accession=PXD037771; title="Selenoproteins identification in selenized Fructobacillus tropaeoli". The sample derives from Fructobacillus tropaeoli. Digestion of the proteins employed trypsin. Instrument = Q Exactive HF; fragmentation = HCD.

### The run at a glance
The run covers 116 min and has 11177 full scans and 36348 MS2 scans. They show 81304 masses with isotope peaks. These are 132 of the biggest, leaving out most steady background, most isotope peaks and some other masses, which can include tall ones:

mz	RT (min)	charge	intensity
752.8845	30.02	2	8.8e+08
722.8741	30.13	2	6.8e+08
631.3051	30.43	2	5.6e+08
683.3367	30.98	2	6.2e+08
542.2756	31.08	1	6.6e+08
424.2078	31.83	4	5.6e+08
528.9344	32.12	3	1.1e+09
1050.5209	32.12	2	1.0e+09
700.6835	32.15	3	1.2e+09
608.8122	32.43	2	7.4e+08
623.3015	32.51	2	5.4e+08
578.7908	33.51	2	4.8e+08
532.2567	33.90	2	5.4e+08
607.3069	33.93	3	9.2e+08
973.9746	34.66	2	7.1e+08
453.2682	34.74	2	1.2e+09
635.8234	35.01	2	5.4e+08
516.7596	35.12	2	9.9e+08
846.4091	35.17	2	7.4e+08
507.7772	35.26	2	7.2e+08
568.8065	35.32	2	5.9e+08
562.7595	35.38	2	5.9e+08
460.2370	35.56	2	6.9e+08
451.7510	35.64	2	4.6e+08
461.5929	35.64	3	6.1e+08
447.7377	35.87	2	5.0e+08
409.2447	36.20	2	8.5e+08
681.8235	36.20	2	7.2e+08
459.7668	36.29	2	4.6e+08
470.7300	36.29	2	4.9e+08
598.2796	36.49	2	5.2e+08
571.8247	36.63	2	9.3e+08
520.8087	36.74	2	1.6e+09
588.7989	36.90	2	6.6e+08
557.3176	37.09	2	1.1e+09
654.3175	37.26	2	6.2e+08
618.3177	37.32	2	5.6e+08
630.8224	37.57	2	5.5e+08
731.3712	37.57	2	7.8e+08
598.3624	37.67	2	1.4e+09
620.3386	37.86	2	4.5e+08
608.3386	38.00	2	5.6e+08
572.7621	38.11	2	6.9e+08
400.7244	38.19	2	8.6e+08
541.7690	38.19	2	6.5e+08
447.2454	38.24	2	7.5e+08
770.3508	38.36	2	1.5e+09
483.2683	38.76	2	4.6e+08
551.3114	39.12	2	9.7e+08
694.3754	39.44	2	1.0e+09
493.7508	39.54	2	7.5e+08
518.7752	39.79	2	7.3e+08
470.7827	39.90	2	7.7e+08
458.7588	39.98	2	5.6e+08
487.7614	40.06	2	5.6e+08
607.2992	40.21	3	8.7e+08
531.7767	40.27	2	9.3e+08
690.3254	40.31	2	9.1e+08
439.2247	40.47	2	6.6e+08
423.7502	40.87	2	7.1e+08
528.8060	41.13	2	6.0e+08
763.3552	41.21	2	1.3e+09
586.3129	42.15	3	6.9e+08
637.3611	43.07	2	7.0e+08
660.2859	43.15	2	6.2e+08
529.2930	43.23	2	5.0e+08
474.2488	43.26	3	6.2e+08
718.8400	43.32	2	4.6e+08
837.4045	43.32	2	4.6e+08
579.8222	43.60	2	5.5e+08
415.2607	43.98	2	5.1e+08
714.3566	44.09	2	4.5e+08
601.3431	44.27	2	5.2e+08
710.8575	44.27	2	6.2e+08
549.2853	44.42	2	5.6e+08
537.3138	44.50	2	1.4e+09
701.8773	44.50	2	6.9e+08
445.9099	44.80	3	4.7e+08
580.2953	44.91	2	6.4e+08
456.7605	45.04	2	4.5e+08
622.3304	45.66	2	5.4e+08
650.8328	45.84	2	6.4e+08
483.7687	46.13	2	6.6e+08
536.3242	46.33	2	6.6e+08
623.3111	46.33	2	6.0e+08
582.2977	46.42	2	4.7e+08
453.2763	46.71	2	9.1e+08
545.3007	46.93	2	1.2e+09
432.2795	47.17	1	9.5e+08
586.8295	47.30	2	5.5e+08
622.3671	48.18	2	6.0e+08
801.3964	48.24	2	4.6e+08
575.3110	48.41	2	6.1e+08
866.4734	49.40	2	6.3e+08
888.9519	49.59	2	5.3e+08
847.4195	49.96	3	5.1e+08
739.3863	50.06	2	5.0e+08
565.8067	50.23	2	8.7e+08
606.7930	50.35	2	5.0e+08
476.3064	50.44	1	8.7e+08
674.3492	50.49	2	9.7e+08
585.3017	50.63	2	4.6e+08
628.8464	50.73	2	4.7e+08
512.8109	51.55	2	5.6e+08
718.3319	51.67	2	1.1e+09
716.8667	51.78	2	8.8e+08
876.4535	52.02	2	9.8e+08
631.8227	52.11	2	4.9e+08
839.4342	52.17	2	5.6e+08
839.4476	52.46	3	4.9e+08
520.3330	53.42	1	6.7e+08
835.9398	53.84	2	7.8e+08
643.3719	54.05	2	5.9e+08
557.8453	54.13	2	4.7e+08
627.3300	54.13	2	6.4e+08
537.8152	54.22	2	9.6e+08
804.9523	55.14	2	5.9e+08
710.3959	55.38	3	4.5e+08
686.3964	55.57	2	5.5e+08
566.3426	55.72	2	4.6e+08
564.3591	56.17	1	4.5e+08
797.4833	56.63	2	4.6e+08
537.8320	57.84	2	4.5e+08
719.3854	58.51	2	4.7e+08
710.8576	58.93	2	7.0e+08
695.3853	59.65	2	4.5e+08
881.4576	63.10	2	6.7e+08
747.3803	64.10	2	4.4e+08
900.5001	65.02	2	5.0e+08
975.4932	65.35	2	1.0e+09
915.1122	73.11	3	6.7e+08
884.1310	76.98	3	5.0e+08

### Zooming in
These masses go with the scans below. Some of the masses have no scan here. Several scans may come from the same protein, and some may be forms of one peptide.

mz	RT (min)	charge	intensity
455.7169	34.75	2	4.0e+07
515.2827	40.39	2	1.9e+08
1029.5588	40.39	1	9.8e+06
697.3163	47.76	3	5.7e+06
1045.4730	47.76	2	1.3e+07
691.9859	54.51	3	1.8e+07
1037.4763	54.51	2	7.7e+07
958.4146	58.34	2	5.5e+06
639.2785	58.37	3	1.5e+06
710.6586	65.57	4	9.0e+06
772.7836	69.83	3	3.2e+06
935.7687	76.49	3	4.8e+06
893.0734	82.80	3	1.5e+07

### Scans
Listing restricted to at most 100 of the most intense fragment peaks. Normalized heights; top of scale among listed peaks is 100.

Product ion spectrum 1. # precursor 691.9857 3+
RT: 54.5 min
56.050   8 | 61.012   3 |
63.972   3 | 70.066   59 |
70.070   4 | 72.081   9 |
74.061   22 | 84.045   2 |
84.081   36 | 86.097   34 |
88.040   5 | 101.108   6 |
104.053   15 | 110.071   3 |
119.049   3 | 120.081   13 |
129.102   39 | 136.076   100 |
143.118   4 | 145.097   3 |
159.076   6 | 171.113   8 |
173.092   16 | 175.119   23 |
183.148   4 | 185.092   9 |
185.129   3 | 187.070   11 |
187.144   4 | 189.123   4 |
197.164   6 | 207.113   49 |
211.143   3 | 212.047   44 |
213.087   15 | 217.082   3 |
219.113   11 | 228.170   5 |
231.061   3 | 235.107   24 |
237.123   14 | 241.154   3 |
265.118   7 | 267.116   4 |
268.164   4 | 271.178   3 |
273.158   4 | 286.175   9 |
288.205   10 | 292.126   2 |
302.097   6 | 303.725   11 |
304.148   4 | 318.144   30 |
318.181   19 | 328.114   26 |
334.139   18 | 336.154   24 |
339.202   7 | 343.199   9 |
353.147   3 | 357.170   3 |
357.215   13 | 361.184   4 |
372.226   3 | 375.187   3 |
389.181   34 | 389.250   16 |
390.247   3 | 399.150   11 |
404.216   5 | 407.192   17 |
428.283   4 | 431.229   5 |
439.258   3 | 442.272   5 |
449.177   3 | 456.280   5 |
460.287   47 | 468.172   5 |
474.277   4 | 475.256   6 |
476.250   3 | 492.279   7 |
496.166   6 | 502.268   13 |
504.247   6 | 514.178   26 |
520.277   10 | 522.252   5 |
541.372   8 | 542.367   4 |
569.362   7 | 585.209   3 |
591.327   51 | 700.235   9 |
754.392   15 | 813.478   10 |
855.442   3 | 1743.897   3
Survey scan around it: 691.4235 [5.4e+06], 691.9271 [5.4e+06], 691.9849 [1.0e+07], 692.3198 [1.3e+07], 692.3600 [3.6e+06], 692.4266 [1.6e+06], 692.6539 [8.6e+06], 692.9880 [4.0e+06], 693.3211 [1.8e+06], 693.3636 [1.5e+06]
Leading candidate: AYTALPDDADADTYMATIR (confidence 99%)
From: Glutamate--tRNA ligase (gltX, A0ABM9N0E0)
Annotation:
imm. P 70.066
imm. T 74.061
imm. L/I 86.097
imm. D 88.040
imm. M 104.053
imm. Y 136.076
internal TA-CO 145.097
internal DA-CO 159.076
internal TA 173.092
y1 175.119
internal LP-CO 183.148
internal PD-CO 185.092
internal AL 185.129
internal DA 187.070
a2 207.113
internal LP 211.143
internal PD 213.087
internal DT 217.082
internal DD 231.061
b2 235.107
internal YT-CO 237.123
internal YT 265.118
internal TAL-H2O 268.164
y2-NH3 271.178
internal TAL 286.175
y2 288.205
internal DDA 302.097
b3-H2O 318.144
internal PDD 328.114
b3 336.154
y3-NH3 372.226
b4-H2O 389.181
y3 389.250
internal PDDA 399.150
b4 407.192
y4-H2O 442.272
y4 460.287
a5 492.279
b5-H2O 502.268
internal PDDAD 514.178
b5 520.277
y5 591.327
y6 754.392
y7 855.442

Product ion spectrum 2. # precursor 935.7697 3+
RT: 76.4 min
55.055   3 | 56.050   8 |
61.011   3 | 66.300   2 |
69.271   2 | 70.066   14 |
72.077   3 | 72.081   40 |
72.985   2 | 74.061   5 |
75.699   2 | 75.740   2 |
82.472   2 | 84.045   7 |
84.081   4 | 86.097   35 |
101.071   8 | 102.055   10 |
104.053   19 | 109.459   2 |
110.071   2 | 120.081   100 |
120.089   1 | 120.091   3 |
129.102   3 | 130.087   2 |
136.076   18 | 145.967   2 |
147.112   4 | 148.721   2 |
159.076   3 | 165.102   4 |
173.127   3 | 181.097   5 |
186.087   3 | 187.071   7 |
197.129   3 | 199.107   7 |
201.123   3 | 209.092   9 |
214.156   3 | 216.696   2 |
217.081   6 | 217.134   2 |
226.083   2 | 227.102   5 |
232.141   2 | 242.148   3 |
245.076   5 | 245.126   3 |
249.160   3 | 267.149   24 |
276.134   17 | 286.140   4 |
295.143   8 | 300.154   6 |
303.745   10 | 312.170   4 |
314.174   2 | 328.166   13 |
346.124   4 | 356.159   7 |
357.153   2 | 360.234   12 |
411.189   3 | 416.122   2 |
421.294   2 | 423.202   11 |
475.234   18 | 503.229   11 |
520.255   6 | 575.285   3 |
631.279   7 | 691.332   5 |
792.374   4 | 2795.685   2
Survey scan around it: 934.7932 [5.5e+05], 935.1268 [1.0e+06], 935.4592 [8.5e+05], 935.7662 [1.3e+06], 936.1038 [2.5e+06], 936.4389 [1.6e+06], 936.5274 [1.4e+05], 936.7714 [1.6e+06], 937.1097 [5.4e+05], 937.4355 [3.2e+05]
Leading candidate: EPFFQLGEVTDEMVDYLTSEDGRK (confidence 60%)
From: Glutamate--tRNA ligase (gltX, A0ABM9N0E0), if the peptide is right
Annotation:
imm. P 70.066
imm. V 72.081
y1++ 74.061
imm. E-H2O 84.045
imm. K-NH3 84.081
imm. L/I 86.097
imm. Q 101.071
a1 102.055
imm. M 104.053
imm. F 120.081
y1-H2O 129.102
y1-NH3 130.087
imm. Y 136.076
y1 147.112
internal GE-CO 159.076
internal VT-CO 173.127
internal GE 187.071
a2 199.107
internal VT 201.123
b2-H2O 209.092
internal QL-CO 214.156
internal TD 217.081
internal PF-CO 217.134
b2 227.102
internal QL 242.148
internal DE 245.076
internal PF 245.126
internal FF-CO 267.149
internal FQ 276.134
internal GEV 286.140
internal FF 295.143
internal LGE 300.154
internal TDE 346.124
b3-H2O 356.159
y3 360.234
internal FFQ 423.202
b4-H2O 503.229
internal PFFQ 520.255
b5-H2O 631.279
y6 691.332
y7 792.374

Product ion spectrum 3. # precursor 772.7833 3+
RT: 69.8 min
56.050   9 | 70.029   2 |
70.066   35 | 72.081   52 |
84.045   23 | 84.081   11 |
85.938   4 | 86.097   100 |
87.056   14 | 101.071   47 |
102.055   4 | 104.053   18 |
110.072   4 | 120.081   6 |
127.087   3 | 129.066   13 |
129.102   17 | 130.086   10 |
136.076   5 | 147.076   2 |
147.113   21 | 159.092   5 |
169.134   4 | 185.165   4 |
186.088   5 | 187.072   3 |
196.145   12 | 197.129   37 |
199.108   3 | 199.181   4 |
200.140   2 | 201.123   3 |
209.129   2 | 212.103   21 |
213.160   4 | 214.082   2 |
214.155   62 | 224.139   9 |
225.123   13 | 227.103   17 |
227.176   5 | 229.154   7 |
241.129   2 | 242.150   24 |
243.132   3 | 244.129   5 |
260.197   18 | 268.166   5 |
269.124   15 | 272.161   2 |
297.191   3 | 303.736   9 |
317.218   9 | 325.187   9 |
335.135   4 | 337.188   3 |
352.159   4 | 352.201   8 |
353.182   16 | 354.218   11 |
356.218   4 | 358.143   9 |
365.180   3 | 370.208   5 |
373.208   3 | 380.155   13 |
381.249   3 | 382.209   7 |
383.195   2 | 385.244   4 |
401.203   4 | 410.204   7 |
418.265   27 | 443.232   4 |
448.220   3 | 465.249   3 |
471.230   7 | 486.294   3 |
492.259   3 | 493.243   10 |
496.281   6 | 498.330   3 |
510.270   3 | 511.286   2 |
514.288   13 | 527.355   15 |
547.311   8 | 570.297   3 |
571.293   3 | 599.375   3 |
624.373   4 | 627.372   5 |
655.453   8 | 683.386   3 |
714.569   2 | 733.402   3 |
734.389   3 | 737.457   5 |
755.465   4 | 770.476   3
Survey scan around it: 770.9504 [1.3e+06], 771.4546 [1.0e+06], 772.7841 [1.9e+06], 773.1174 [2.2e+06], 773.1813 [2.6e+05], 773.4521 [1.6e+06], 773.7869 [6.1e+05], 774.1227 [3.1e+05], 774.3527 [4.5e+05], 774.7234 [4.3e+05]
Leading candidate: QIQGPNLPEMLVLLDKPAVLK (confidence 90%)
From: Glutamate--tRNA ligase (gltX, A0ABM9N0E0)
Annotation:
imm. P 70.066
imm. V 72.081
imm. E-H2O 84.045
imm. K-NH3 84.081
imm. L/I 86.097
imm. N 87.056
a1 101.071
imm. E 102.055
imm. M 104.053
y1-H2O 129.102
y1-NH3 130.086
y1 147.113
internal LV-CO 185.165
internal QG 186.088
internal PE-CO 199.108
internal LL-CO 199.181
internal PN 212.103
internal LV 213.160
a2 214.155
b2-H2O 224.139
b2-NH3 225.123
internal PE 227.103
internal LL 227.176
b2 242.150
internal DK 244.129
y2 260.197
internal PAV 268.166
internal GPN 269.124
internal KPA 297.191
internal PNL 325.187
b3-H2O 352.201
b3-NH3 353.182
internal PEM 358.143
b3 370.208
internal PAVL 381.249
internal GPNL 382.209
b4-NH3 410.204
internal LPEM 471.230
y5 527.355
internal PEMLV 570.297
y6 655.453
b7-H2O 733.402
b7-NH3 734.389
y7 770.476

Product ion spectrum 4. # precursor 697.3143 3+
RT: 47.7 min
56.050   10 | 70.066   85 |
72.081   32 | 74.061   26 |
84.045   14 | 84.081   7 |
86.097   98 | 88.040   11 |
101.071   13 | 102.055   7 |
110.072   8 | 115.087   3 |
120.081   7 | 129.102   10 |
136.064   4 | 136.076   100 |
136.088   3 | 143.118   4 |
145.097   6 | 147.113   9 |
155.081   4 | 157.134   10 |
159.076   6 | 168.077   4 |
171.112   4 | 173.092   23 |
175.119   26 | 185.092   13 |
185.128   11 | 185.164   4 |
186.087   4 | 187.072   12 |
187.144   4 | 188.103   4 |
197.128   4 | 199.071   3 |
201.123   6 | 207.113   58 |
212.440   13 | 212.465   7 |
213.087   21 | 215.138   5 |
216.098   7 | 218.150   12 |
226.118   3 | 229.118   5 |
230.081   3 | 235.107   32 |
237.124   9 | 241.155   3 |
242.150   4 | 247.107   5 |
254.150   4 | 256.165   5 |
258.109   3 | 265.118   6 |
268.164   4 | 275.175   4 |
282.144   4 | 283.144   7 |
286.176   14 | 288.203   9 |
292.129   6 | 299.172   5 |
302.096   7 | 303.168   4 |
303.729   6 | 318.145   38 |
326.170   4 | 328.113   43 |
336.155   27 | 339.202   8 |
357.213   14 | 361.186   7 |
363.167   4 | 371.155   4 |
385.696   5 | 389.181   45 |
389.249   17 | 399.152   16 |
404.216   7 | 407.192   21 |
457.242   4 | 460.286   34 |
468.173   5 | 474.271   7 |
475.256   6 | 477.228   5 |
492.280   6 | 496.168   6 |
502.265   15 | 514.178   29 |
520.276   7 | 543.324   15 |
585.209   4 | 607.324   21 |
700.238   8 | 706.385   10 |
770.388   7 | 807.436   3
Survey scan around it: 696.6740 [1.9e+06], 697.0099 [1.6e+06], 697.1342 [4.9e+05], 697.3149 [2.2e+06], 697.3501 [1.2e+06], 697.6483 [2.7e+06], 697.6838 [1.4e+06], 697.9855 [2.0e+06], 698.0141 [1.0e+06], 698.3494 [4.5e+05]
Relative to scan 1, the neutral mass is about 15.99 Da heavier. Shared peaks include that scan's b2, b3, b4, b5, y1, y2, y3 and y4. Shifted by that mass: that scan's y5 to 607.324, y6 to 770.388.
Leading candidate: AYTALPDDADADTYM[+15.9949]ATIR (confidence 90%)
From: Glutamate--tRNA ligase (gltX, A0ABM9N0E0)
Annotation:
imm. P 70.066
imm. T 74.061
imm. L/I 86.097
imm. D 88.040
imm. Y 136.076
internal TA-CO 145.097
internal TA-H2O 155.081
internal AL-CO 157.134
internal DA-CO 159.076
internal TA 173.092
y1 175.119
internal PD-CO 185.092
internal AL 185.128
internal DA 187.072
internal TI-CO 187.144
internal TI-H2O 197.128
a2 207.113
internal PD 213.087
internal TI 215.138
b2 235.107
internal YT-CO 237.124
internal YT-H2O 247.107
internal ADA 258.109
internal YT 265.118
internal TAL-H2O 268.164
internal TAL 286.176
y2 288.203
internal DDA 302.096
b3-H2O 318.145
internal LPD 326.170
internal PDD 328.113
b3 336.155
y6++ 385.696
b4-H2O 389.181
y3 389.249
internal PDDA 399.152
b4 407.192
y4 460.286
a5 492.280
b5-H2O 502.265
internal PDDAD 514.178
b5 520.276
y5-CH4SO 543.324
y5 607.324
y6-CH4SO 706.385
y6 770.388
y7-CH4SO 807.436

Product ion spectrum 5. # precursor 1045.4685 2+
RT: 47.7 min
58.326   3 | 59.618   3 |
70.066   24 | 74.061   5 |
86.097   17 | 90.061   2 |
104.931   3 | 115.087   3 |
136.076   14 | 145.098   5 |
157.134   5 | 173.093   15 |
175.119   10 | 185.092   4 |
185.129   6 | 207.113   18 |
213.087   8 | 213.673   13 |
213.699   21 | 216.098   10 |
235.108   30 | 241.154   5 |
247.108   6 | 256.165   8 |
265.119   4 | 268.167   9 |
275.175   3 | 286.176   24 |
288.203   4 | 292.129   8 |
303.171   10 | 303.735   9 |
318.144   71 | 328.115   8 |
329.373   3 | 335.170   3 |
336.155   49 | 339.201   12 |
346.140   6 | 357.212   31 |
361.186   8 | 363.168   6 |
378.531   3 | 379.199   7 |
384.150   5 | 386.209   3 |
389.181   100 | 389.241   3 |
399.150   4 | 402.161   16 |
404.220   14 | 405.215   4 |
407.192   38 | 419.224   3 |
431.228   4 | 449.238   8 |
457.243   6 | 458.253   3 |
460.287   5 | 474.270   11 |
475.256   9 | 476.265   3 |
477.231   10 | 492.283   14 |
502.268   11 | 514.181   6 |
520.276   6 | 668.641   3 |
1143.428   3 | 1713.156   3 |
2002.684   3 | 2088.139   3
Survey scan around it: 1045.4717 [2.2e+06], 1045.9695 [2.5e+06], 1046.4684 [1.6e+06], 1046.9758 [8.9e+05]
Same neutral mass as scan 4, at another charge and at about the same time. Shared peaks include scan 4's b2, b3, b4, b5, y1, y2 and y4.
Leading candidate: AYTALPDDADADTYM[+15.9949]ATIR (confidence 90%)
From: Glutamate--tRNA ligase (gltX, A0ABM9N0E0)
Annotation:
imm. P 70.066
imm. T 74.061
imm. L/I 86.097
imm. Y 136.076
internal TA-CO 145.098
internal AL-CO 157.134
internal TA 173.093
y1 175.119
internal PD-CO 185.092
internal AL 185.129
a2 207.113
internal PD 213.087
b2 235.108
internal YT-H2O 247.108
internal YT 265.119
internal TAL-H2O 268.167
internal TAL 286.176
y2 288.203
b3-H2O 318.144
internal PDD 328.115
b3 336.155
a4 379.199
b4-H2O 389.181
internal PDDA 399.150
b4 407.192
internal YTAL 449.238
y4 460.287
a5 492.283
b5-H2O 502.268
internal PDDAD 514.181
b5 520.276

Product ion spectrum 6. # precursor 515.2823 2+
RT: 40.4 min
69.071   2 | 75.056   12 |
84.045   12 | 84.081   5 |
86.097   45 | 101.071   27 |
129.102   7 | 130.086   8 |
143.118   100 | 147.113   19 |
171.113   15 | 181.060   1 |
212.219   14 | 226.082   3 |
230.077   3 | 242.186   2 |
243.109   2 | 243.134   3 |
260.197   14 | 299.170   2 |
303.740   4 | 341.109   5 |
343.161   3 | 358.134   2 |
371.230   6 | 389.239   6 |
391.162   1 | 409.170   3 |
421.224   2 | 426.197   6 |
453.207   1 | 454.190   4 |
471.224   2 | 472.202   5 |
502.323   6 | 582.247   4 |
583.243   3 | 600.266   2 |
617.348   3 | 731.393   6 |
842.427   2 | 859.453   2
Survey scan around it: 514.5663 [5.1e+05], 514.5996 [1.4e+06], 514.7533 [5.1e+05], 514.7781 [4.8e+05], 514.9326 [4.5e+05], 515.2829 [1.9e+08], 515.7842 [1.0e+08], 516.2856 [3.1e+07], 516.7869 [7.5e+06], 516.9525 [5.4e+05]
Leading candidate: GIQNDLEIK (confidence 99%)
From: Glutamate--tRNA ligase (gltX, A0ABM9N0E0)
Annotation:
imm. E-H2O 84.045
imm. K-NH3 84.081
imm. L/I 86.097
imm. Q 101.071
y1-H2O 129.102
y1-NH3 130.086
a2 143.118
y1 147.113
b2 171.113
internal ND 230.077
y2-H2O 242.186
internal QN 243.109
internal LE 243.134
y2 260.197
b3 299.170
internal NDL 343.161
internal QND 358.134
y3-H2O 371.230
y3 389.239
y7-H2O++ 421.224
internal NDLE 472.202
y4 502.323
y5 617.348
y6 731.393
y7-NH3 842.427
y7 859.453

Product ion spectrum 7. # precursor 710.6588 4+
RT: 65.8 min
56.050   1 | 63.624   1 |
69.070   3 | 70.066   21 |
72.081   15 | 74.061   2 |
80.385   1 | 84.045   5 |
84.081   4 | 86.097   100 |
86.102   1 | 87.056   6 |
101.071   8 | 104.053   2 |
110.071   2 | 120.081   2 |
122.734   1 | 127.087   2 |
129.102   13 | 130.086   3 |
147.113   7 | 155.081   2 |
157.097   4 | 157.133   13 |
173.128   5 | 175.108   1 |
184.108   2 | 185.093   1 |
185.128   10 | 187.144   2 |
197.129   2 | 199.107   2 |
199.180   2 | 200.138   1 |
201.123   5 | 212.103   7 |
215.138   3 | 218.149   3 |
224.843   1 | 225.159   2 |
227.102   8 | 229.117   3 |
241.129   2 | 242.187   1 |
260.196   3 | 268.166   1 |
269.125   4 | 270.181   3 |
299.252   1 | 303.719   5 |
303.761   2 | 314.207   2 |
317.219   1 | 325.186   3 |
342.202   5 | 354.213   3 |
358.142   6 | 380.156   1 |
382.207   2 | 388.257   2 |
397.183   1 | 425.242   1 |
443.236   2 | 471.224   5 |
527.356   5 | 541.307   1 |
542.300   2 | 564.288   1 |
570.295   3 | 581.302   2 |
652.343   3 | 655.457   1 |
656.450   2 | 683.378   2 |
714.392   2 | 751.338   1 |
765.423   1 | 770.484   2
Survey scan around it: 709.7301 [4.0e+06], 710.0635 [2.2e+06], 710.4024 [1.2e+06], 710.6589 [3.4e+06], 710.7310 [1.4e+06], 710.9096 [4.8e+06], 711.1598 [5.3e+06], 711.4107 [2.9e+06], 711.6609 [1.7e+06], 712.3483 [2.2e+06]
Relative to scan 3, the neutral mass is about 523.28 Da heavier. Shared peaks include that scan's y1, y2, y5, y6 and y7. Moved by the same mass: that scan's b2 to 765.423 (b7 here).
Leading candidate: IATTHQIQGPNLPEMLVLLDKPAVLK (confidence 90%)
From: Glutamate--tRNA ligase (gltX, A0ABM9N0E0)
Annotation:
imm. P 70.066
imm. V 72.081
y1++ 74.061
imm. E-H2O 84.045
imm. K-NH3 84.081
imm. L/I 86.097
imm. N 87.056
imm. Q 101.071
imm. M 104.053
imm. H 110.071
internal GP-CO 127.087
y1-H2O 129.102
y1-NH3 130.086
y1 147.113
internal GP 155.081
a2 157.133
internal PN-CO 184.108
b2 185.128
internal PE-CO 199.107
internal LD-CO 201.123
internal PN 212.103
internal PE 227.102
internal LD 229.117
y2-H2O 242.187
y2 260.196
b3-H2O 268.166
internal GPN 269.125
internal PNL 325.186
internal LLD 342.202
internal PEM 358.142
internal GPNL 382.207
internal QGPN 397.183
y5 527.356
internal PEMLV 570.295
b11++ 581.302
b6 652.343
y6 655.457
internal PEMLVL 683.378
b7 765.423
y7 770.484

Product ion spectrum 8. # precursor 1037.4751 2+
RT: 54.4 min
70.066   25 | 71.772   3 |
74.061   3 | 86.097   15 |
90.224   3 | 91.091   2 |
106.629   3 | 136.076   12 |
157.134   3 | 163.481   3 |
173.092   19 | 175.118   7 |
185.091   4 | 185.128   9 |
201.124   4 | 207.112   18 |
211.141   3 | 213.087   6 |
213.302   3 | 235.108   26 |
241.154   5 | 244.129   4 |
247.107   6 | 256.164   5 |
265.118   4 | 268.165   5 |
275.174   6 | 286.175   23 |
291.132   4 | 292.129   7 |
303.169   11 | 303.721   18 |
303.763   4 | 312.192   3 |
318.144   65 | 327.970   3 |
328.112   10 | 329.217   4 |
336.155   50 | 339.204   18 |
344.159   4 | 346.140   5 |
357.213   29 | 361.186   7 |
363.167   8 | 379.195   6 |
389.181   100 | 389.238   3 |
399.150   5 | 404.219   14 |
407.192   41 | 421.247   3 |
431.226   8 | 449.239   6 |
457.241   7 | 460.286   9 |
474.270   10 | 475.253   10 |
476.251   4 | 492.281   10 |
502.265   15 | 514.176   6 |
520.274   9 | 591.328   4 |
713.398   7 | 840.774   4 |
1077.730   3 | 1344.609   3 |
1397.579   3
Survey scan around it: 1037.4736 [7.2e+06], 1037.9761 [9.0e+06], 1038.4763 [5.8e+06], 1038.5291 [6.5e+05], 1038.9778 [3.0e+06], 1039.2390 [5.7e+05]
The same neutral mass as scan 1, in a different charge state and at about the same time. Recurring here: scan 1's b2, b3, b4, b5, y1, y4 and y5.
Leading candidate: AYTALPDDADADTYMATIR (confidence 90%)
From: Glutamate--tRNA ligase (gltX, A0ABM9N0E0)
Annotation:
imm. P 70.066
imm. T 74.061
imm. L/I 86.097
imm. Y 136.076
internal AL-CO 157.134
internal TA 173.092
y1 175.118
internal PD-CO 185.091
internal AL 185.128
a2 207.112
internal PD 213.087
b2 235.108
internal YT-H2O 247.107
internal YT 265.118
internal TAL-H2O 268.165
internal TAL 286.175
b3-H2O 318.144
internal PDD 328.112
b3 336.155
a4 379.195
b4-H2O 389.181
internal PDDA 399.150
b4 407.192
internal YTAL 449.239
y4 460.286
a5 492.281
b5-H2O 502.265
internal PDDAD 514.176
b5 520.274
y5 591.328

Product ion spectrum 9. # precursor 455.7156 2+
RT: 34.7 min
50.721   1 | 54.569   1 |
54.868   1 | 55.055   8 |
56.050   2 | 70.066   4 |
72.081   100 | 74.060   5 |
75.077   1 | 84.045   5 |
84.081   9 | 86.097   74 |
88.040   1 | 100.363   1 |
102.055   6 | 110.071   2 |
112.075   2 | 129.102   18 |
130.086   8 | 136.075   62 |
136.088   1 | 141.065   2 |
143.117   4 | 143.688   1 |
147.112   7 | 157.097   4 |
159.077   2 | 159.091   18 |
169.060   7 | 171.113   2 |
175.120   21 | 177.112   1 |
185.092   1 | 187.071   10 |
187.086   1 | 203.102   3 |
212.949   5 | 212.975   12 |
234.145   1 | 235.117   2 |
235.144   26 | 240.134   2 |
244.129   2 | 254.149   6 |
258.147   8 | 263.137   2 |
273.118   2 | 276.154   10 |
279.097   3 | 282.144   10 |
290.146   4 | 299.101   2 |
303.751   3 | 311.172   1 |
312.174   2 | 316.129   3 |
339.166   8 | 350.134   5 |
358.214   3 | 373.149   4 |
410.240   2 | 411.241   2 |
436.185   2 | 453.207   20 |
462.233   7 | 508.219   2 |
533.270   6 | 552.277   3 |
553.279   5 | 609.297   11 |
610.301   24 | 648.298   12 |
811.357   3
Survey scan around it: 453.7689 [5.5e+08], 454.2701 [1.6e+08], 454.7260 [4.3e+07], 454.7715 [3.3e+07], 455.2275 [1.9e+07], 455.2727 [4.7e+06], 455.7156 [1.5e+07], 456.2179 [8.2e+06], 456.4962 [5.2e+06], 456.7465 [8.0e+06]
Leading candidate: VYDAWEK (confidence 90%)
From: Glutamate--tRNA ligase (gltX, A0ABM9N0E0)
Annotation:
imm. V 72.081
imm. E-H2O 84.045
imm. K-NH3 84.081
imm. D 88.040
imm. E 102.055
y1-H2O 129.102
y1-NH3 130.086
imm. Y 136.075
y1 147.112
internal DA-CO 159.077
imm. W 159.091
internal DA 187.071
a2 235.144
y2-H2O 258.147
b2 263.137
y2 276.154
internal YD 279.097
internal WE 316.129
internal YDA 350.134
internal DAW 373.149
y3 462.233
y4 533.270
y5 648.298
y6 811.357

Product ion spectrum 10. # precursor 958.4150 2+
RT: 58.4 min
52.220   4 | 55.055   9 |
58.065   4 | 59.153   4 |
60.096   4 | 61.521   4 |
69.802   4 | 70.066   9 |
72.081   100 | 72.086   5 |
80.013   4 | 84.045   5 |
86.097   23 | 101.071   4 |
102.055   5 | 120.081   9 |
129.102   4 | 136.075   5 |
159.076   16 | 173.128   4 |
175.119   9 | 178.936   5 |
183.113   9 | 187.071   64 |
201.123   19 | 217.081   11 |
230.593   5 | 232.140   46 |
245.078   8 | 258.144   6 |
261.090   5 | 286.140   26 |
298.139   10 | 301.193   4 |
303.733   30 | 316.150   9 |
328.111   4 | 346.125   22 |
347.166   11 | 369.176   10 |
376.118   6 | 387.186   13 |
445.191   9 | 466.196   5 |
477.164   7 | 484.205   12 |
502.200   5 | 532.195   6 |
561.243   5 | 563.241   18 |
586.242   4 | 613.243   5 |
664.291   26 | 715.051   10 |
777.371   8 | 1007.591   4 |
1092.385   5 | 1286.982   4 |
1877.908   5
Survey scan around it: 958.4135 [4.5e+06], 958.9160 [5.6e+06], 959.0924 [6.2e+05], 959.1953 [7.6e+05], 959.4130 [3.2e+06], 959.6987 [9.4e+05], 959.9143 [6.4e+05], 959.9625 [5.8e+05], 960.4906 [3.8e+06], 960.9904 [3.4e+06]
Leading candidate: GEVTDEMVDYLTSEDGR (confidence 99%)
From: Glutamate--tRNA ligase (gltX, A0ABM9N0E0)
Annotation:
imm. V 72.081
imm. E-H2O 84.045
imm. L/I 86.097
imm. E 102.055
imm. Y 136.075
a2 159.076
internal VT-CO 173.128
y1 175.119
internal VT-H2O 183.113
b2 187.071
internal VT 201.123
internal TD 217.081
y2 232.140
internal DE 245.078
a3 258.144
internal EM 261.090
b3 286.140
internal VTD-H2O 298.139
internal VTD 316.150
internal TDE-H2O 328.111
internal TDE 346.125
y3 347.166
b4-H2O 369.176
internal DEM 376.118
b4 387.186
internal EVTD 445.191
internal TDEM 477.164
b5-H2O 484.205
y5 563.241
b6-H2O 613.243
y6 664.291
y7 777.371

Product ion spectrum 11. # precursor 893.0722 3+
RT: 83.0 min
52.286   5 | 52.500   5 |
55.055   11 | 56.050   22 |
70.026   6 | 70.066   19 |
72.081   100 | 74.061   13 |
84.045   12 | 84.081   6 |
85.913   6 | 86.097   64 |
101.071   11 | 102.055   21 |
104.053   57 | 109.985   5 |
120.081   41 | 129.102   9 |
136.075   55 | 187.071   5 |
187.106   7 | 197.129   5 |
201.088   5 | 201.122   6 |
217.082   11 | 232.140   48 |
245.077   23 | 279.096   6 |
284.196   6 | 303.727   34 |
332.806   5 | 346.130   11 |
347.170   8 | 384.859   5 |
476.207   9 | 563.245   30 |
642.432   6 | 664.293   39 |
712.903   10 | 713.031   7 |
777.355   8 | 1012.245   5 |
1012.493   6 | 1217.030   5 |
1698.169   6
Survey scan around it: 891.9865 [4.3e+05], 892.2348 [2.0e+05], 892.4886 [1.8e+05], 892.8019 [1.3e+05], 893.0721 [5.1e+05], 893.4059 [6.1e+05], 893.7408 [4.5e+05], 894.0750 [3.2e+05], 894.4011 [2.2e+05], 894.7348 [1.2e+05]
Against scan 10, this peptide measures about 761.38 Da heavier. Recurring here: scan 10's y2, y3, y5 and y6.
Leading candidate: EPFFQLGEVTDEMVDYLTSEDGR (confidence 60%)
From: Glutamate--tRNA ligase (gltX, A0ABM9N0E0), if the peptide is right
Annotation:
imm. P 70.066
imm. V 72.081
imm. T 74.061
imm. E-H2O 84.045
imm. L/I 86.097
imm. Q 101.071
a1 102.055
imm. M 104.053
imm. F 120.081
imm. Y 136.075
internal GE 187.071
internal TD 217.082
y2 232.140
internal DE 245.077
internal DY 279.096
y3 347.170
y4 476.207
y5 563.245
y6 664.293

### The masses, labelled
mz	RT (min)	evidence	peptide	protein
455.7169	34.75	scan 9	VYDAWEK	gltX
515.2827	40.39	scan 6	GIQNDLEIK	gltX
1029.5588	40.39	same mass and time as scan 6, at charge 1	GIQNDLEIK	gltX
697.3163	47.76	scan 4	AYTALPDDADADTYM[+15.9949]ATIR	gltX
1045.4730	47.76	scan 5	AYTALPDDADADTYM[+15.9949]ATIR	gltX
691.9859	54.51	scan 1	AYTALPDDADADTYMATIR	gltX
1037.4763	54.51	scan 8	AYTALPDDADADTYMATIR	gltX
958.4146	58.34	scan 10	GEVTDEMVDYLTSEDGR	gltX
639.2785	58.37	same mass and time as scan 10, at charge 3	GEVTDEMVDYLTSEDGR	gltX
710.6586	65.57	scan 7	IATTHQIQGPNLPEMLVLLDKPAVLK	gltX
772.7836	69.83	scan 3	QIQGPNLPEMLVLLDKPAVLK	gltX
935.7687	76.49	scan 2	EPFFQLGEVTDEMVDYLTSEDGRK (uncertain)	gltX, if the peptide is right
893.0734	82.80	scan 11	EPFFQLGEVTDEMVDYLTSEDGR (uncertain)	gltX, if the peptide is right

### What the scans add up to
- Scans 1, 3, 4, 5, 6, 7, 8, 9 and 10: 6 peptides of Glutamate--tRNA ligase (gltX, A0ABM9N0E0). These scans cover residues 400-416, 418-452 and 462-487 of its 498 residues. Scans 2 and 11 may belong here too.